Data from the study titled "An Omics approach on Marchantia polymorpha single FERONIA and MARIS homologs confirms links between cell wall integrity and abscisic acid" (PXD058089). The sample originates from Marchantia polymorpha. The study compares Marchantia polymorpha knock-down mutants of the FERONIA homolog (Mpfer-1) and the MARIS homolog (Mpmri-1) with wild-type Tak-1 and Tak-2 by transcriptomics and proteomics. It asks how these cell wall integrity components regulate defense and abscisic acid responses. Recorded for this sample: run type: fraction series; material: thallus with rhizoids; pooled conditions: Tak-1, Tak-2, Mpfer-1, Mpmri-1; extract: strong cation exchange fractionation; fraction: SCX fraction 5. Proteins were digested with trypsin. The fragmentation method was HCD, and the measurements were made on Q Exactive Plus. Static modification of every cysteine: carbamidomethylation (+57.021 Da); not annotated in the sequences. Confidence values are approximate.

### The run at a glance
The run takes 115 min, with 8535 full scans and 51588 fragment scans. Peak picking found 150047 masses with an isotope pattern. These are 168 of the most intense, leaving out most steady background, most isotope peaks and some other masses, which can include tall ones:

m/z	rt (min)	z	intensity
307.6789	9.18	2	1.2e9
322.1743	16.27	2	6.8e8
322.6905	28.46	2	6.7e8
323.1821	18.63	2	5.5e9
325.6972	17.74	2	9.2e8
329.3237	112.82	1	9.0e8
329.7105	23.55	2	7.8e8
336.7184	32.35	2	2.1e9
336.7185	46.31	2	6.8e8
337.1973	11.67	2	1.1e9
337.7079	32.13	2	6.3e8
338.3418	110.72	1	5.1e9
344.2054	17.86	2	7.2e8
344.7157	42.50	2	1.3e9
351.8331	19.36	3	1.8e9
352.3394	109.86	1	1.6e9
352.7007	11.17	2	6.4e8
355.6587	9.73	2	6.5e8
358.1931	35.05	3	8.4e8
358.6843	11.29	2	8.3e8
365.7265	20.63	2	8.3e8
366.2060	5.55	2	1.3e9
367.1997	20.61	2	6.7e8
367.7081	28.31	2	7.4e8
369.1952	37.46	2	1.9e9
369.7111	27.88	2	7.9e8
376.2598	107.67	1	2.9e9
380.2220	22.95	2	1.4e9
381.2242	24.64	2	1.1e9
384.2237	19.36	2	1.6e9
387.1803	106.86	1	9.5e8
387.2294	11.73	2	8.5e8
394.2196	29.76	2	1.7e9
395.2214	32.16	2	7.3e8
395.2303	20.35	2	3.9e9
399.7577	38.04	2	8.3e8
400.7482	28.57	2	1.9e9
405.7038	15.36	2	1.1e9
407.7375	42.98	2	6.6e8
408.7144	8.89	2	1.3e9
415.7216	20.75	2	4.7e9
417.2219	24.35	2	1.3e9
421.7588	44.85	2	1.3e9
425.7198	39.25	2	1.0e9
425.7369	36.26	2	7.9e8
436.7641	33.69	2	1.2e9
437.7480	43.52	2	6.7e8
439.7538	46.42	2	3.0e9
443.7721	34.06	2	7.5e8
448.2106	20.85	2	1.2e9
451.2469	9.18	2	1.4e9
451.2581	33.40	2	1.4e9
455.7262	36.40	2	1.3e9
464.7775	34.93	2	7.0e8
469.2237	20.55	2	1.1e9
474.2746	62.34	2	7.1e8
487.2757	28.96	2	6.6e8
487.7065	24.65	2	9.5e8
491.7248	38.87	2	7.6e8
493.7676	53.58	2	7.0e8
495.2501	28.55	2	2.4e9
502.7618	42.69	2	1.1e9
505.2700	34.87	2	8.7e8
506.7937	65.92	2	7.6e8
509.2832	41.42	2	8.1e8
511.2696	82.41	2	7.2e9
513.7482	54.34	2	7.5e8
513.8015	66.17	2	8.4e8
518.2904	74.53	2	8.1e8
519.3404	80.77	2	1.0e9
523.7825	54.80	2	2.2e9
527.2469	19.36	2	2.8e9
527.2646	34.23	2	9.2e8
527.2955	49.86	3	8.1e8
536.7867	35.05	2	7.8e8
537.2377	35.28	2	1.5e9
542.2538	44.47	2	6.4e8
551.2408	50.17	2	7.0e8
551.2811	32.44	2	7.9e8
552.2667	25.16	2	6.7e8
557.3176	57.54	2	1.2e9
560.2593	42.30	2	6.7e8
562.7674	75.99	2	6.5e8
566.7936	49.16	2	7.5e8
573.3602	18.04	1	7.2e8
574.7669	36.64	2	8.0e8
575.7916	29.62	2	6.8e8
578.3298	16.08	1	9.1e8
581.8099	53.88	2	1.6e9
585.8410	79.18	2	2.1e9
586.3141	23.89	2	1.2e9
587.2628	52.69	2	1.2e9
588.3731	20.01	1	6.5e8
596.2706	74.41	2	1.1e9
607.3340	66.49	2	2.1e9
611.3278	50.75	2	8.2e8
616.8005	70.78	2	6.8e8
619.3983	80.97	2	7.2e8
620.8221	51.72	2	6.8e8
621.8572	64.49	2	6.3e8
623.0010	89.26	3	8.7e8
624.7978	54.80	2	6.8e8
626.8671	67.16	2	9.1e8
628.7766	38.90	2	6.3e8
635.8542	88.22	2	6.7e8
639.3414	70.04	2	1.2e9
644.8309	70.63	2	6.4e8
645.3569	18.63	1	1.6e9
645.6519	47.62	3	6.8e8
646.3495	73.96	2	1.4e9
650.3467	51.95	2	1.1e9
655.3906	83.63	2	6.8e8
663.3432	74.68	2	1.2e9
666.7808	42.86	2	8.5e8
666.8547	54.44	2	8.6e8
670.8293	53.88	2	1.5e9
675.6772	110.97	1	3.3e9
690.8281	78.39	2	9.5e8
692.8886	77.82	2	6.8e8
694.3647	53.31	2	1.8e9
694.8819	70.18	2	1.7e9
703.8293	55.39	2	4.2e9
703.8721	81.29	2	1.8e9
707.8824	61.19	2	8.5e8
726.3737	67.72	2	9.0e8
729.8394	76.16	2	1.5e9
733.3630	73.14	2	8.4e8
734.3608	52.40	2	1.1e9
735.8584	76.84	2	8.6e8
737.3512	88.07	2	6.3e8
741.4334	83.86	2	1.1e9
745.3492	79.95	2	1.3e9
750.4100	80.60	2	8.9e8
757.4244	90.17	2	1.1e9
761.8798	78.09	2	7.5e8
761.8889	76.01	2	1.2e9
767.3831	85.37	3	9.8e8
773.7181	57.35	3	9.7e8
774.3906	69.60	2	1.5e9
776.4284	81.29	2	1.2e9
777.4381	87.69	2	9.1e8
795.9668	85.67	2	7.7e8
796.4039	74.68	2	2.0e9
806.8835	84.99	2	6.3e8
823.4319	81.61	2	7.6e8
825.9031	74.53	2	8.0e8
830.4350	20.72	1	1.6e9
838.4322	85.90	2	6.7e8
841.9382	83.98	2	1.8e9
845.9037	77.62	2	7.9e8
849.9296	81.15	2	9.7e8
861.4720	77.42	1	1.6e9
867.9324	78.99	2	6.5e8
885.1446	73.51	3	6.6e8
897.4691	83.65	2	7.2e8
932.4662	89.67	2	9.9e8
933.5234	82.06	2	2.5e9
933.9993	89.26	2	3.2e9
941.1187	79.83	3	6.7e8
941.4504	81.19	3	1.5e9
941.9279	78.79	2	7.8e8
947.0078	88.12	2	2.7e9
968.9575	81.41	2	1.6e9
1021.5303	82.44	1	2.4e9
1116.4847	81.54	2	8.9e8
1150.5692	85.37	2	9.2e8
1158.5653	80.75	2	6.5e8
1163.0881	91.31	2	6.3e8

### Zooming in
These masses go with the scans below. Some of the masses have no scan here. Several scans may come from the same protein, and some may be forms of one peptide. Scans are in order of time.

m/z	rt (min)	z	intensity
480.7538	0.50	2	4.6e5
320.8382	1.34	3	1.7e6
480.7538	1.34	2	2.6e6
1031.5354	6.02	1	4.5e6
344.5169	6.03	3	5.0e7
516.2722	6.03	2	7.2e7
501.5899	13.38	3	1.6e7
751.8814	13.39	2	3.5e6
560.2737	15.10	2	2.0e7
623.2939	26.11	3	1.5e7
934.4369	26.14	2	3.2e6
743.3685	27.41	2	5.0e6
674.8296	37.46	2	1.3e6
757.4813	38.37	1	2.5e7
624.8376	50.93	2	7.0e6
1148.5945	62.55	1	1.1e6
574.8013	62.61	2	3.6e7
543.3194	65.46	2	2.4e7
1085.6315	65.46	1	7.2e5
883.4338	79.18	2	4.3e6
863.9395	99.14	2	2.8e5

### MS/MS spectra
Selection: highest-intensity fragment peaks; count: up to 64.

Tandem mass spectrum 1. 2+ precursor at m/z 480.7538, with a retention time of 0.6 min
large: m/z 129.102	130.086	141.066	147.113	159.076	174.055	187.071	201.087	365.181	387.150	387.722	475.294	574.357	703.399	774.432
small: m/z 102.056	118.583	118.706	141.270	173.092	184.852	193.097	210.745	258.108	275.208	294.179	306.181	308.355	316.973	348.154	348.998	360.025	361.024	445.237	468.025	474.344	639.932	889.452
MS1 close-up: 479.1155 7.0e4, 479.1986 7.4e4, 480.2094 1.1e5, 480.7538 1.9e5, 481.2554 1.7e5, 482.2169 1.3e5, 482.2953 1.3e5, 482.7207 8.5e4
Candidates, best first:
* ADAEVAEKK, 99%
Source protein: NAD(P)-binding domain-containing protein (AXG93_1712s1040, A0A176W156)
Matched peaks:
- immonium E, 102.056
- y1-H2O, 129.102
- y1-NH3, 130.086
- y1, 147.113
- a2, 159.076
- internal AE-CO, 173.092
- b2, 187.071
- internal AE, 201.087
- b3, 258.108
- y2, 275.208
- b4, 387.150
- y7++, 387.722
- y8++, 445.237
- y4, 475.294
- y5, 574.357
- y6, 703.399
- y7, 774.432
- y8, 889.452

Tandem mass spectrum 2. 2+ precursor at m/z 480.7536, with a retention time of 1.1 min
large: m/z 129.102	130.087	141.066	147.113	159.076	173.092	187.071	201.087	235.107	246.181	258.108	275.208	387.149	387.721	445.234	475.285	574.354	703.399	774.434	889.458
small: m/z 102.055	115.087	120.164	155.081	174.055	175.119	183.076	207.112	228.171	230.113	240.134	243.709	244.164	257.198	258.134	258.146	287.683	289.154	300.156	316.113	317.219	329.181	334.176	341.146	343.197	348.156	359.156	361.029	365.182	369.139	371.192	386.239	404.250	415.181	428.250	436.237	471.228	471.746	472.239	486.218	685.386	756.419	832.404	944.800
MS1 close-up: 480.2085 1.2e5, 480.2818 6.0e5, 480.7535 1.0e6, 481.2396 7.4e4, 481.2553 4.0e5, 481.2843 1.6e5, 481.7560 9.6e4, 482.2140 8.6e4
The same precursor as scan 1. Recurring here: scan 1's y2, y4, y5, y6, y7, y7++, y8 and y8++.
Candidates, best first:
* ADAEVAEKK, 99%
Source protein: NAD(P)-binding domain-containing protein (AXG93_1712s1040, A0A176W156)
Matched peaks:
- immonium E, 102.055
- y1-H2O, 129.102
- y1-NH3, 130.087
- y1, 147.113
- a2, 159.076
- internal AE-CO, 173.092
- internal AE-H2O, 183.076
- b2, 187.071
- internal AE, 201.087
- a3, 230.113
- internal EK-H2O, 240.134
- y2-H2O, 257.198
- b3, 258.108
- internal EK, 258.146
- y2, 275.208
- y5++, 287.683
- internal AEV, 300.156
- internal DAE, 316.113
- internal AEK, 329.181
- y6-H2O++, 343.197
- a4, 359.156
- b4-H2O, 369.139
- internal AEVA, 371.192
- y3-H2O, 386.239
- b4, 387.149
- y7++, 387.721
- y3, 404.250
- internal DAEV, 415.181
- internal VAEK, 428.250
- y8++, 445.234
- p-H2O++, 471.746
- p-NH3++, 472.239
- y4, 475.285
- b5, 486.218
- y5, 574.354
- y6-H2O, 685.386
- y6, 703.399
- y7-H2O, 756.419
- y7, 774.434
- y8, 889.458

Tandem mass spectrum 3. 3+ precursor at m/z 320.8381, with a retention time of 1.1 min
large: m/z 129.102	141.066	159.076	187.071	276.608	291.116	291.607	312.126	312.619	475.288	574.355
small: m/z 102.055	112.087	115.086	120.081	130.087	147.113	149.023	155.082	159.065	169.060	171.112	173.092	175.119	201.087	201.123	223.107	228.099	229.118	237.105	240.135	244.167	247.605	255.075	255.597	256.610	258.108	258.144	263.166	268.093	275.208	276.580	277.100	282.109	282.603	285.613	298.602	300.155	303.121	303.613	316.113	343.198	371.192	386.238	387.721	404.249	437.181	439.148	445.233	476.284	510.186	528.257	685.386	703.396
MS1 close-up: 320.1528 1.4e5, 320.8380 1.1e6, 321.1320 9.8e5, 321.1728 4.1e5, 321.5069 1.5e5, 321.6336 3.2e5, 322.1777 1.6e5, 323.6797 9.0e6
The same neutral mass as scan 2, in a different charge state and at about the same time. Shared peaks include that scan's y1, y2, y3, y4, y5, y6, y7++ and y8++.
Candidates, best first:
* ADAEVAEKK, 99%
Source protein: NAD(P)-binding domain-containing protein (AXG93_1712s1040, A0A176W156)
Matched peaks:
- immonium E, 102.055
- y1-H2O, 129.102
- y1-NH3, 130.087
- y1, 147.113
- a2, 159.076
- b2-H2O, 169.060
- b2, 187.071
- b3, 258.108
- y2, 275.208
- internal AEV, 300.155
- internal DAE, 316.113
- y6-H2O++, 343.198
- internal AEVA, 371.192
- y3-H2O, 386.238
- y7++, 387.721
- y3, 404.249
- y8++, 445.233
- y4, 475.288
- y5, 574.355
- y6-H2O, 685.386
- y6, 703.396

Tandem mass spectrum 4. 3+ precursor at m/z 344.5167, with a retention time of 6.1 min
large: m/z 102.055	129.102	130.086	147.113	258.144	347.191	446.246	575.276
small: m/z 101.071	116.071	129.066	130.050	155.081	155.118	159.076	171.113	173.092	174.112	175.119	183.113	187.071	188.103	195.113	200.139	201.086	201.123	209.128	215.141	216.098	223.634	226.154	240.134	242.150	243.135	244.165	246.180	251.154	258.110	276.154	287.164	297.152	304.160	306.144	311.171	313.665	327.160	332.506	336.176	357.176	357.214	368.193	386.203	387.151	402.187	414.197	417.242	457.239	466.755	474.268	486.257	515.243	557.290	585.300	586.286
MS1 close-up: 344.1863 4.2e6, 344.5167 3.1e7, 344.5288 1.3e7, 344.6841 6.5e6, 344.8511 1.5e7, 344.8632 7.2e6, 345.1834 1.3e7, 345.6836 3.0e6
Candidates, best first:
* AKADAEVAEK, 98%
Source protein: NAD(P)-binding domain-containing protein (AXG93_1712s1040, A0A176W156)
Matched peaks:
- immonium E, 102.055
- y1-H2O, 129.102
- y1-NH3, 130.086
- y1, 147.113
- b2-NH3, 183.113
- b2, 200.139
- y4++, 223.634
- internal ADA, 258.110
- y2-H2O, 258.144
- y2, 276.154
- y3, 347.191
- b4-H2O, 368.193
- b4, 386.203
- internal ADAE, 387.151
- b5, 457.239
- y5-H2O, 557.290
- b6, 586.286

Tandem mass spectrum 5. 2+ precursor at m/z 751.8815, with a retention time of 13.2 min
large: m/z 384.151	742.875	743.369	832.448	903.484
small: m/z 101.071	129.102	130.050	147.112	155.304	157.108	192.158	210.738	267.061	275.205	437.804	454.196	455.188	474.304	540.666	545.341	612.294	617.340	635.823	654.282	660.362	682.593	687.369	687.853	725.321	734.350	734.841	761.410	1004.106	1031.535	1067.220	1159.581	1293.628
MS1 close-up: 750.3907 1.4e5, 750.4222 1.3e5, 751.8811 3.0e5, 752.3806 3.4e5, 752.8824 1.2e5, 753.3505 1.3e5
Candidates, best first:
* QSQGAQAATDAAQKK, 99%
Source protein: NAD(P)-binding domain-containing protein (AXG93_1712s1040, A0A176W156)
Matched peaks:
- a1, 101.071
- y1-H2O, 129.102
- y1, 147.112
- y2, 275.205
- b4-NH3, 384.151
- b5-H2O, 454.196
- b5-NH3, 455.188
- y4, 474.304
- y5, 545.341
- y13-NH3++, 635.823
- b7-NH3, 654.282
- y6, 660.362
- y14++, 687.853
- b8-NH3, 725.321
- p-H2O++, 742.875
- p-NH3++, 743.369
- y7, 761.410
- y8, 832.448
- y9, 903.484
- y10, 1031.535
- y12, 1159.581

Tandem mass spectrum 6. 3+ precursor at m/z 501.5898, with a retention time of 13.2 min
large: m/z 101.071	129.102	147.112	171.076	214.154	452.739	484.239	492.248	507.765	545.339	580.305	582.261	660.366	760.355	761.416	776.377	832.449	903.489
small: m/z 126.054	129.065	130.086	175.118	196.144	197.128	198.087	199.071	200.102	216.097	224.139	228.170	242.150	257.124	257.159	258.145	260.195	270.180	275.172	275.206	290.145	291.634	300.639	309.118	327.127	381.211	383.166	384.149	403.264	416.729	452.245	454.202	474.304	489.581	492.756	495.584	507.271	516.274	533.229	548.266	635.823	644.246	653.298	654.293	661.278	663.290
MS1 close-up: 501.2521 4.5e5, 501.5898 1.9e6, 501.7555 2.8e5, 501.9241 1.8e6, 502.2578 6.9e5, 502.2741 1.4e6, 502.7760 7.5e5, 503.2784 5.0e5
The same neutral mass as scan 5, in a different charge state and at about the same time. Shared peaks include scan 5's y1, y2, y4, y5, y6, y7, y8 and y9.
Candidates, best first:
* QSQGAQAATDAAQKK, 99%
Source protein: NAD(P)-binding domain-containing protein (AXG93_1712s1040, A0A176W156)
Matched peaks:
- a1, 101.071
- internal GA, 129.065
- y1-H2O, 129.102
- y1-NH3, 130.086
- y1, 147.112
- b2-H2O, 198.087
- b2-NH3, 199.071
- internal AQ, 200.102
- b2, 216.097
- internal QGA, 257.124
- internal QK, 257.159
- y2, 275.206
- b3-NH3, 327.127
- y7++, 381.211
- b4-H2O, 383.166
- b4-NH3, 384.149
- y3, 403.264
- y8++, 416.729
- y9++, 452.245
- b5-H2O, 454.202
- y4, 474.304
- p-H2O+++, 495.584
- y10-H2O++, 507.271
- y10-NH3++, 507.765
- y10++, 516.274
- y5, 545.339
- y12++, 580.305
- b6-H2O, 582.261
- y13-NH3++, 635.823
- b7-H2O, 653.298
- y6, 660.366
- y7, 761.416
- y8, 832.449
- y9, 903.489

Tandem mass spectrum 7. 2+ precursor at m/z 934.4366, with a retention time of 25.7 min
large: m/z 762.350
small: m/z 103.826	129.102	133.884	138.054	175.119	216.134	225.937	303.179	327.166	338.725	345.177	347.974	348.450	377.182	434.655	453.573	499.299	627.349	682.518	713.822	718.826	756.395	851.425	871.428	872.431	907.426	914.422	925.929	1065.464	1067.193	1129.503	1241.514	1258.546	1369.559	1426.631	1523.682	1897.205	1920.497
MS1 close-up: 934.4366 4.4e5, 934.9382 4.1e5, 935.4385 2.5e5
Candidates, best first:
* SKEPPAEEEDEQPVQR, 99%
Source protein: NAD(P)-binding domain-containing protein (AXG93_1712s1040, A0A176W156)
Matched peaks:
- y1, 175.119
- b2, 216.134
- y2, 303.179
- b3-H2O, 327.166
- b3, 345.177
- y4, 499.299
- y5, 627.349
- y12++, 713.822
- y6, 756.395
- y13++, 762.350
- y7, 871.428
- y7 13C, 872.431
- p-NH3++, 925.929
- y9, 1129.503
- b11, 1241.514
- y10, 1258.546
- b12, 1369.559
- y12, 1426.631
- y13, 1523.682

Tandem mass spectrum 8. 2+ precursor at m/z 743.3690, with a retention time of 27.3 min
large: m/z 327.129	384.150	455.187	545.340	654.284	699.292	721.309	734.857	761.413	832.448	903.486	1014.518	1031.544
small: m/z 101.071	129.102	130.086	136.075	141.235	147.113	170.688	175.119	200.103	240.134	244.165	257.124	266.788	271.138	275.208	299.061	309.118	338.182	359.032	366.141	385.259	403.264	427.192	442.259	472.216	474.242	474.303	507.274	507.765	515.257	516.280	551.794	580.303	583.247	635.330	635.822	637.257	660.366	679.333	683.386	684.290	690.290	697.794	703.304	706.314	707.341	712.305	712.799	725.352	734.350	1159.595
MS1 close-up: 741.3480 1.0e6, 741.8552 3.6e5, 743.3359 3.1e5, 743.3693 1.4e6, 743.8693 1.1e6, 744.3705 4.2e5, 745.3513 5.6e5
Relative to scan 6, the neutral mass is about 17.02 Da lighter. Shared peaks include scan 6's y4, y5, y6, y7, y8, y9, y10++ and y12++.
Candidates, best first:
* (-17.03)-QSQGAQAATDAAQKK, 99%
Source protein: NAD(P)-binding domain-containing protein (AXG93_1712s1040, A0A176W156)
Matched peaks:
- immonium Q, 101.071
- y1-H2O, 129.102
- y1-NH3, 130.086
- y1, 147.113
- internal AQ, 200.103
- internal QGA, 257.124
- internal AQA, 271.138
- y2, 275.208
- b3-H2O, 309.118
- b3, 327.129
- b4-H2O, 366.141
- b4, 384.150
- y3, 403.264
- a5, 427.192
- b5, 455.187
- y4, 474.303
- y10-H2O++, 507.274
- y10-NH3++, 507.765
- y10++, 516.280
- y5, 545.340
- y11++, 551.794
- y12++, 580.303
- b6, 583.247
- y13-H2O++, 635.330
- y13-NH3++, 635.822
- b7-NH3, 637.257
- b7, 654.284
- y6, 660.366
- y14-NH3++, 679.333
- p-NH3++, 734.857
- y7, 761.413
- y8, 832.448
- y9, 903.486
- y10-NH3, 1014.518
- y10, 1031.544
- y12, 1159.595

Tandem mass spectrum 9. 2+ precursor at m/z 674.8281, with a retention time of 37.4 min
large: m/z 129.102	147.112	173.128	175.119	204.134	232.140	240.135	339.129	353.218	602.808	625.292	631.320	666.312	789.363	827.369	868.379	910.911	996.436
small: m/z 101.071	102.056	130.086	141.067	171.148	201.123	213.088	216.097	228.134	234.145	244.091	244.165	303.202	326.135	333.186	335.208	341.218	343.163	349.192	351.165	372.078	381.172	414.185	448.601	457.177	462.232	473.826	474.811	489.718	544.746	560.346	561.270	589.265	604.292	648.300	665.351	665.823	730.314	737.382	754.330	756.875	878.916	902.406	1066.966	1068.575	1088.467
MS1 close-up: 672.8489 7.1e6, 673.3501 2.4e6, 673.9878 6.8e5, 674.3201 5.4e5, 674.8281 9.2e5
Candidates, best first:
* (-17.03)-QKLQNEYESAR, 99%
Source protein: NAD(P)-binding domain-containing protein (AXG93_1712s1040, A0A176W156)
Matched peaks:
- immonium Q, 101.071
- immonium E, 102.056
- y1, 175.119
- b2, 240.135
- y3, 333.186
- b3-H2O, 335.208
- b3, 353.218
- y4, 462.232
- y8-H2O++, 489.718
- y5, 625.292
- p-H2O++, 665.823
- p-NH3++, 666.312
- y6, 754.330
- y7, 868.379
- y8, 996.436

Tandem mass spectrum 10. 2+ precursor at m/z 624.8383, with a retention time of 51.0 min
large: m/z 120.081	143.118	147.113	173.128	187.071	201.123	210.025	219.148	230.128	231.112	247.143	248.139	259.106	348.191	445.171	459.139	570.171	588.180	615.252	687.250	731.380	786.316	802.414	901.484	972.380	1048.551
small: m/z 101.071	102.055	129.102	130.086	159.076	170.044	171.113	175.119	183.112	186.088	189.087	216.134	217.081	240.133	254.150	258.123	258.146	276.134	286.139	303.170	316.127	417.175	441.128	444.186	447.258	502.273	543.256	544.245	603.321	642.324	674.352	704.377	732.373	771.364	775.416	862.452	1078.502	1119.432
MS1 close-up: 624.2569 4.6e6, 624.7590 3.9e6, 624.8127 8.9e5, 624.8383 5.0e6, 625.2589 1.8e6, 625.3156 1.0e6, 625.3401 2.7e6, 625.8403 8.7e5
Candidates, best first:
* TVFVAGATGNVGR, 99%
Source protein: NAD(P)-binding domain-containing protein (AXG93_1712s1040, A0A176W156)
Matched peaks:
- immonium F, 120.081
- a2, 173.128
- y1, 175.119
- b2-H2O, 183.112
- b2, 201.123
- b3, 348.191
- b4, 447.258
- y5, 502.273
- y6, 603.321
- y7, 674.352
- y8, 731.380
- y9, 802.414
- y10, 901.484
- y11, 1048.551

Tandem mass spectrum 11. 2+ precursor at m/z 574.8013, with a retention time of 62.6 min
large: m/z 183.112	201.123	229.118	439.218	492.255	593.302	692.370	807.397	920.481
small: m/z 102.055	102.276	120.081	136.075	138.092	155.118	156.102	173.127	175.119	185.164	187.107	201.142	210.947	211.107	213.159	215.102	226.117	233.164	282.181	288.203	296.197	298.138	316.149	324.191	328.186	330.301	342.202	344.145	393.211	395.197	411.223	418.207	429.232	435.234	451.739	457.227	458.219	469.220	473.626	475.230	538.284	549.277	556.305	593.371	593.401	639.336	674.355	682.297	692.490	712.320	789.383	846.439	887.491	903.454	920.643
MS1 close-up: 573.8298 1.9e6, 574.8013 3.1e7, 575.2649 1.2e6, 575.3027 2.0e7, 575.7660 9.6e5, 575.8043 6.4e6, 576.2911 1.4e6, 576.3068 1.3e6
Candidates, best first:
* EVLDVTGPYR, 99%
Source protein: NAD(P)-binding domain-containing protein (AXG93_1712s1040, A0A176W156)
Matched peaks:
- a1, 102.055
- immonium Y, 136.075
- y1, 175.119
- internal VL-CO, 185.164
- internal DV-CO, 187.107
- a2, 201.123
- b2-H2O, 211.107
- internal VL, 213.159
- internal DV, 215.102
- b2, 229.118
- internal DVT-H2O, 298.138
- internal DVT, 316.149
- b3-H2O, 324.191
- internal VLD, 328.186
- b3, 342.202
- y7-H2O++, 395.197
- y3-NH3, 418.207
- a4, 429.232
- y3, 435.234
- b4-H2O, 439.218
- y8-H2O++, 451.739
- b4, 457.227
- y4-NH3, 475.230
- y4, 492.255
- b5-H2O, 538.284
- y5, 593.302
- b6-H2O, 639.336
- y6-H2O, 674.355
- y6, 692.370
- y7-H2O, 789.383
- y7, 807.397
- y8-NH3, 903.454
- y8, 920.481

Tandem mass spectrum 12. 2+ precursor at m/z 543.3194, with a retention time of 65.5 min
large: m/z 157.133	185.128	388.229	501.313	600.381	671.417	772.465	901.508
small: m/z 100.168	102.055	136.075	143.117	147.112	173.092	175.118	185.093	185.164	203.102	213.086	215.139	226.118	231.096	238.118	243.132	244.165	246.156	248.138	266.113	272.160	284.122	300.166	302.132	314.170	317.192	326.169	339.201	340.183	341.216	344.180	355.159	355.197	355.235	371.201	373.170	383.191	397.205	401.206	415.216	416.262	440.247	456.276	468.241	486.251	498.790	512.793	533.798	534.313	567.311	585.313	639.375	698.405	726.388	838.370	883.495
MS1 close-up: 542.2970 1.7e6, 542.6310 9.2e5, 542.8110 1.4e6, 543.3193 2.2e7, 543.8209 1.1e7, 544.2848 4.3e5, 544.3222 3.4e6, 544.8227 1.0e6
Candidates, best first:
* ALETAVLAAAR, 99%
Source protein: NAD(P)-binding domain-containing protein (AXG93_1712s1040, A0A176W156)
Matched peaks:
- immonium E, 102.055
- a2, 157.133
- internal TA, 173.092
- y1, 175.118
- b2, 185.128
- internal ET-CO, 203.102
- internal ET-H2O, 213.086
- internal LE-CO, 215.139
- internal ET, 231.096
- internal LE, 243.132
- y2, 246.156
- internal TAV, 272.160
- internal ETA-H2O, 284.122
- y3-NH3, 300.166
- internal ETA, 302.132
- b3, 314.170
- y3, 317.192
- internal LET-H2O, 326.169
- internal LET, 344.180
- internal AVLA, 355.235
- y4-NH3, 371.201
- y4, 388.229
- b4-H2O, 397.205
- b4, 415.216
- b5-H2O, 468.241
- b5, 486.251
- y10-H2O++, 498.790
- y5, 501.313
- p-H2O++, 534.313
- b6-H2O, 567.311
- y6, 600.381
- y7, 671.417
- b7, 698.405
- y8, 772.465
- y9-H2O, 883.495
- y9, 901.508

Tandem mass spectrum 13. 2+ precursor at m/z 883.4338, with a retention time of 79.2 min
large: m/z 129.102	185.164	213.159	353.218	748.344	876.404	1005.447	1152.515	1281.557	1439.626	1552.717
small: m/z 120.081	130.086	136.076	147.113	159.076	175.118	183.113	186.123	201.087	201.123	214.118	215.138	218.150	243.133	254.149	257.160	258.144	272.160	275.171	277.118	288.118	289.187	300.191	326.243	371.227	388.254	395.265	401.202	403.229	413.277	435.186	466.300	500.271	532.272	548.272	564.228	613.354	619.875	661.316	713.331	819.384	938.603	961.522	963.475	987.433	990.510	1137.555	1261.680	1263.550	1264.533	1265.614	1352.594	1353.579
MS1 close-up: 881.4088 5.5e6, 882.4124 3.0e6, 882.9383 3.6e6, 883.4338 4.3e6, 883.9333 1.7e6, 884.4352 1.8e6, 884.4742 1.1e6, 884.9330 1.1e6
Candidates, best first:
* LVISAEFEGASEENAAK as its M+1 isotope, 90%
Source protein: a variant or close relative of Bet v I/Major latex protein domain-containing protein (AXG93_4776s1190, A0A176VUB5)
Matched peaks:
- immonium F, 120.081
- y1-H2O, 129.102
- y1-NH3, 130.086
- y1, 147.113
- internal SA, 159.076
- a2, 185.164
- internal AE, 201.087
- y2-NH3, 201.123
- b2, 213.159
- y2, 218.150
- y3-NH3, 272.160
- internal EF, 277.118
- internal SAE, 288.118
- y3, 289.187
- internal VIS, 300.191
- b3, 326.243
- internal VISA, 371.227
- b4-H2O, 395.265
- internal ISAE, 401.202
- y4, 403.229
- b4, 413.277
- internal SAEF, 435.186
- b5-H2O, 466.300
- y5, 532.272
- b6, 613.354
- y6, 661.316
- y7, 748.344
- y8, 819.384
- y9, 876.404
- y10-H2O, 987.433
- y10, 1005.447
- y11, 1152.515
- y12-H2O, 1263.550
- y12-NH3, 1264.533
- y12, 1281.557
- y13, 1352.594
- y14, 1439.626
- y15, 1552.717

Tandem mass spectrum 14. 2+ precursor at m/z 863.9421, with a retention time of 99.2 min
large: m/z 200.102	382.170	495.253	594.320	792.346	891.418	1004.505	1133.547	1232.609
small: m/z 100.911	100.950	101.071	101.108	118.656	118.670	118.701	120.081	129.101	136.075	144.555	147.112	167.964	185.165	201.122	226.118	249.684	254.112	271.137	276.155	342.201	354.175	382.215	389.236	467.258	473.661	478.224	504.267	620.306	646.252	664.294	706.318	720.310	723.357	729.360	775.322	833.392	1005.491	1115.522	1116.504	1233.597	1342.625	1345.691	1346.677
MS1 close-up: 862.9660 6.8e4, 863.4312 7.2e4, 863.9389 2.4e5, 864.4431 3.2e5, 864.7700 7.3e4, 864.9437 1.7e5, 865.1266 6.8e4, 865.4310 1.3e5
Candidates, best first:
* (-17.03)-QAAQLVELVQCDLEK, 99%
Source protein: NAD(P)-binding domain-containing protein (AXG93_1712s1040, A0A176W156)
Matched peaks:
- immonium Q, 101.071
- immonium K, 101.108
- y1-H2O, 129.101
- y1, 147.112
- internal AQ, 200.102
- a3, 226.118
- b3, 254.112
- internal AAQ, 271.137
- y2, 276.155
- internal LVE, 342.201
- a4, 354.175
- b4, 382.170
- y3, 389.236
- a5, 467.258
- b5-NH3, 478.224
- b5, 495.253
- y4, 504.267
- b6, 594.320
- y5, 664.294
- b7, 723.357
- y6-NH3, 775.322
- y6, 792.346
- y7, 891.418
- y8, 1004.505
- y9-H2O, 1115.522
- y9-NH3, 1116.504
- y9, 1133.547
- y10, 1232.609
- y11, 1345.691

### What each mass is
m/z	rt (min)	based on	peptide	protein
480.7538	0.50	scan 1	ADAEVAEKK	NAD(P)-binding domain-containing protein (A0A176W156)
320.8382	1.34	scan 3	ADAEVAEKK	NAD(P)-binding domain-containing protein (A0A176W156)
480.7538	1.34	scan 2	ADAEVAEKK	NAD(P)-binding domain-containing protein (A0A176W156)
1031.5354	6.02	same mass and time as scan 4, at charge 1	AKADAEVAEK	NAD(P)-binding domain-containing protein (A0A176W156)
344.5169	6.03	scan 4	AKADAEVAEK	NAD(P)-binding domain-containing protein (A0A176W156)
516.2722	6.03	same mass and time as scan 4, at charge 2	AKADAEVAEK	NAD(P)-binding domain-containing protein (A0A176W156)
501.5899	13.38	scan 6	QSQGAQAATDAAQKK	NAD(P)-binding domain-containing protein (A0A176W156)
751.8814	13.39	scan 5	QSQGAQAATDAAQKK	NAD(P)-binding domain-containing protein (A0A176W156)
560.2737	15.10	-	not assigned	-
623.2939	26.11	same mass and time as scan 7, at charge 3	SKEPPAEEEDEQPVQR	NAD(P)-binding domain-containing protein (A0A176W156)
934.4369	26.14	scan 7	SKEPPAEEEDEQPVQR	NAD(P)-binding domain-containing protein (A0A176W156)
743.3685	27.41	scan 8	(-17.03)-QSQGAQAATDAAQKK	NAD(P)-binding domain-containing protein (A0A176W156)
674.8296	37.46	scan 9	(-17.03)-QKLQNEYESAR	NAD(P)-binding domain-containing protein (A0A176W156)
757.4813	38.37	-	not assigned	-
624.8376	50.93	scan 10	TVFVAGATGNVGR	NAD(P)-binding domain-containing protein (A0A176W156)
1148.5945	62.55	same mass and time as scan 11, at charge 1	EVLDVTGPYR	NAD(P)-binding domain-containing protein (A0A176W156)
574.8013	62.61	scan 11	EVLDVTGPYR	NAD(P)-binding domain-containing protein (A0A176W156)
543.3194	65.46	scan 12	ALETAVLAAAR	NAD(P)-binding domain-containing protein (A0A176W156)
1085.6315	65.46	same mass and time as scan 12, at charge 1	ALETAVLAAAR	NAD(P)-binding domain-containing protein (A0A176W156)
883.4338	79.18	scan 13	LVISAEFEGASEENAAK as its M+1 isotope	a variant or close relative of Bet v I/Major latex protein domain-containing protein (A0A176VUB5)
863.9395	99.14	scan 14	(-17.03)-QAAQLVELVQCDLEK	NAD(P)-binding domain-containing protein (A0A176W156)

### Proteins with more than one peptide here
- Scans 1, 2, 3, 4, 5, 6, 7, 8, 9, 10, 11, 12 and 14: 9 peptides of NAD(P)-binding domain-containing protein (AXG93_1712s1040, A0A176W156). These scans cover residues 130-145, 171-183, 251-265, 289-298, 470-484, 490-500, 543-553 and 634-644 of its 1213 residues.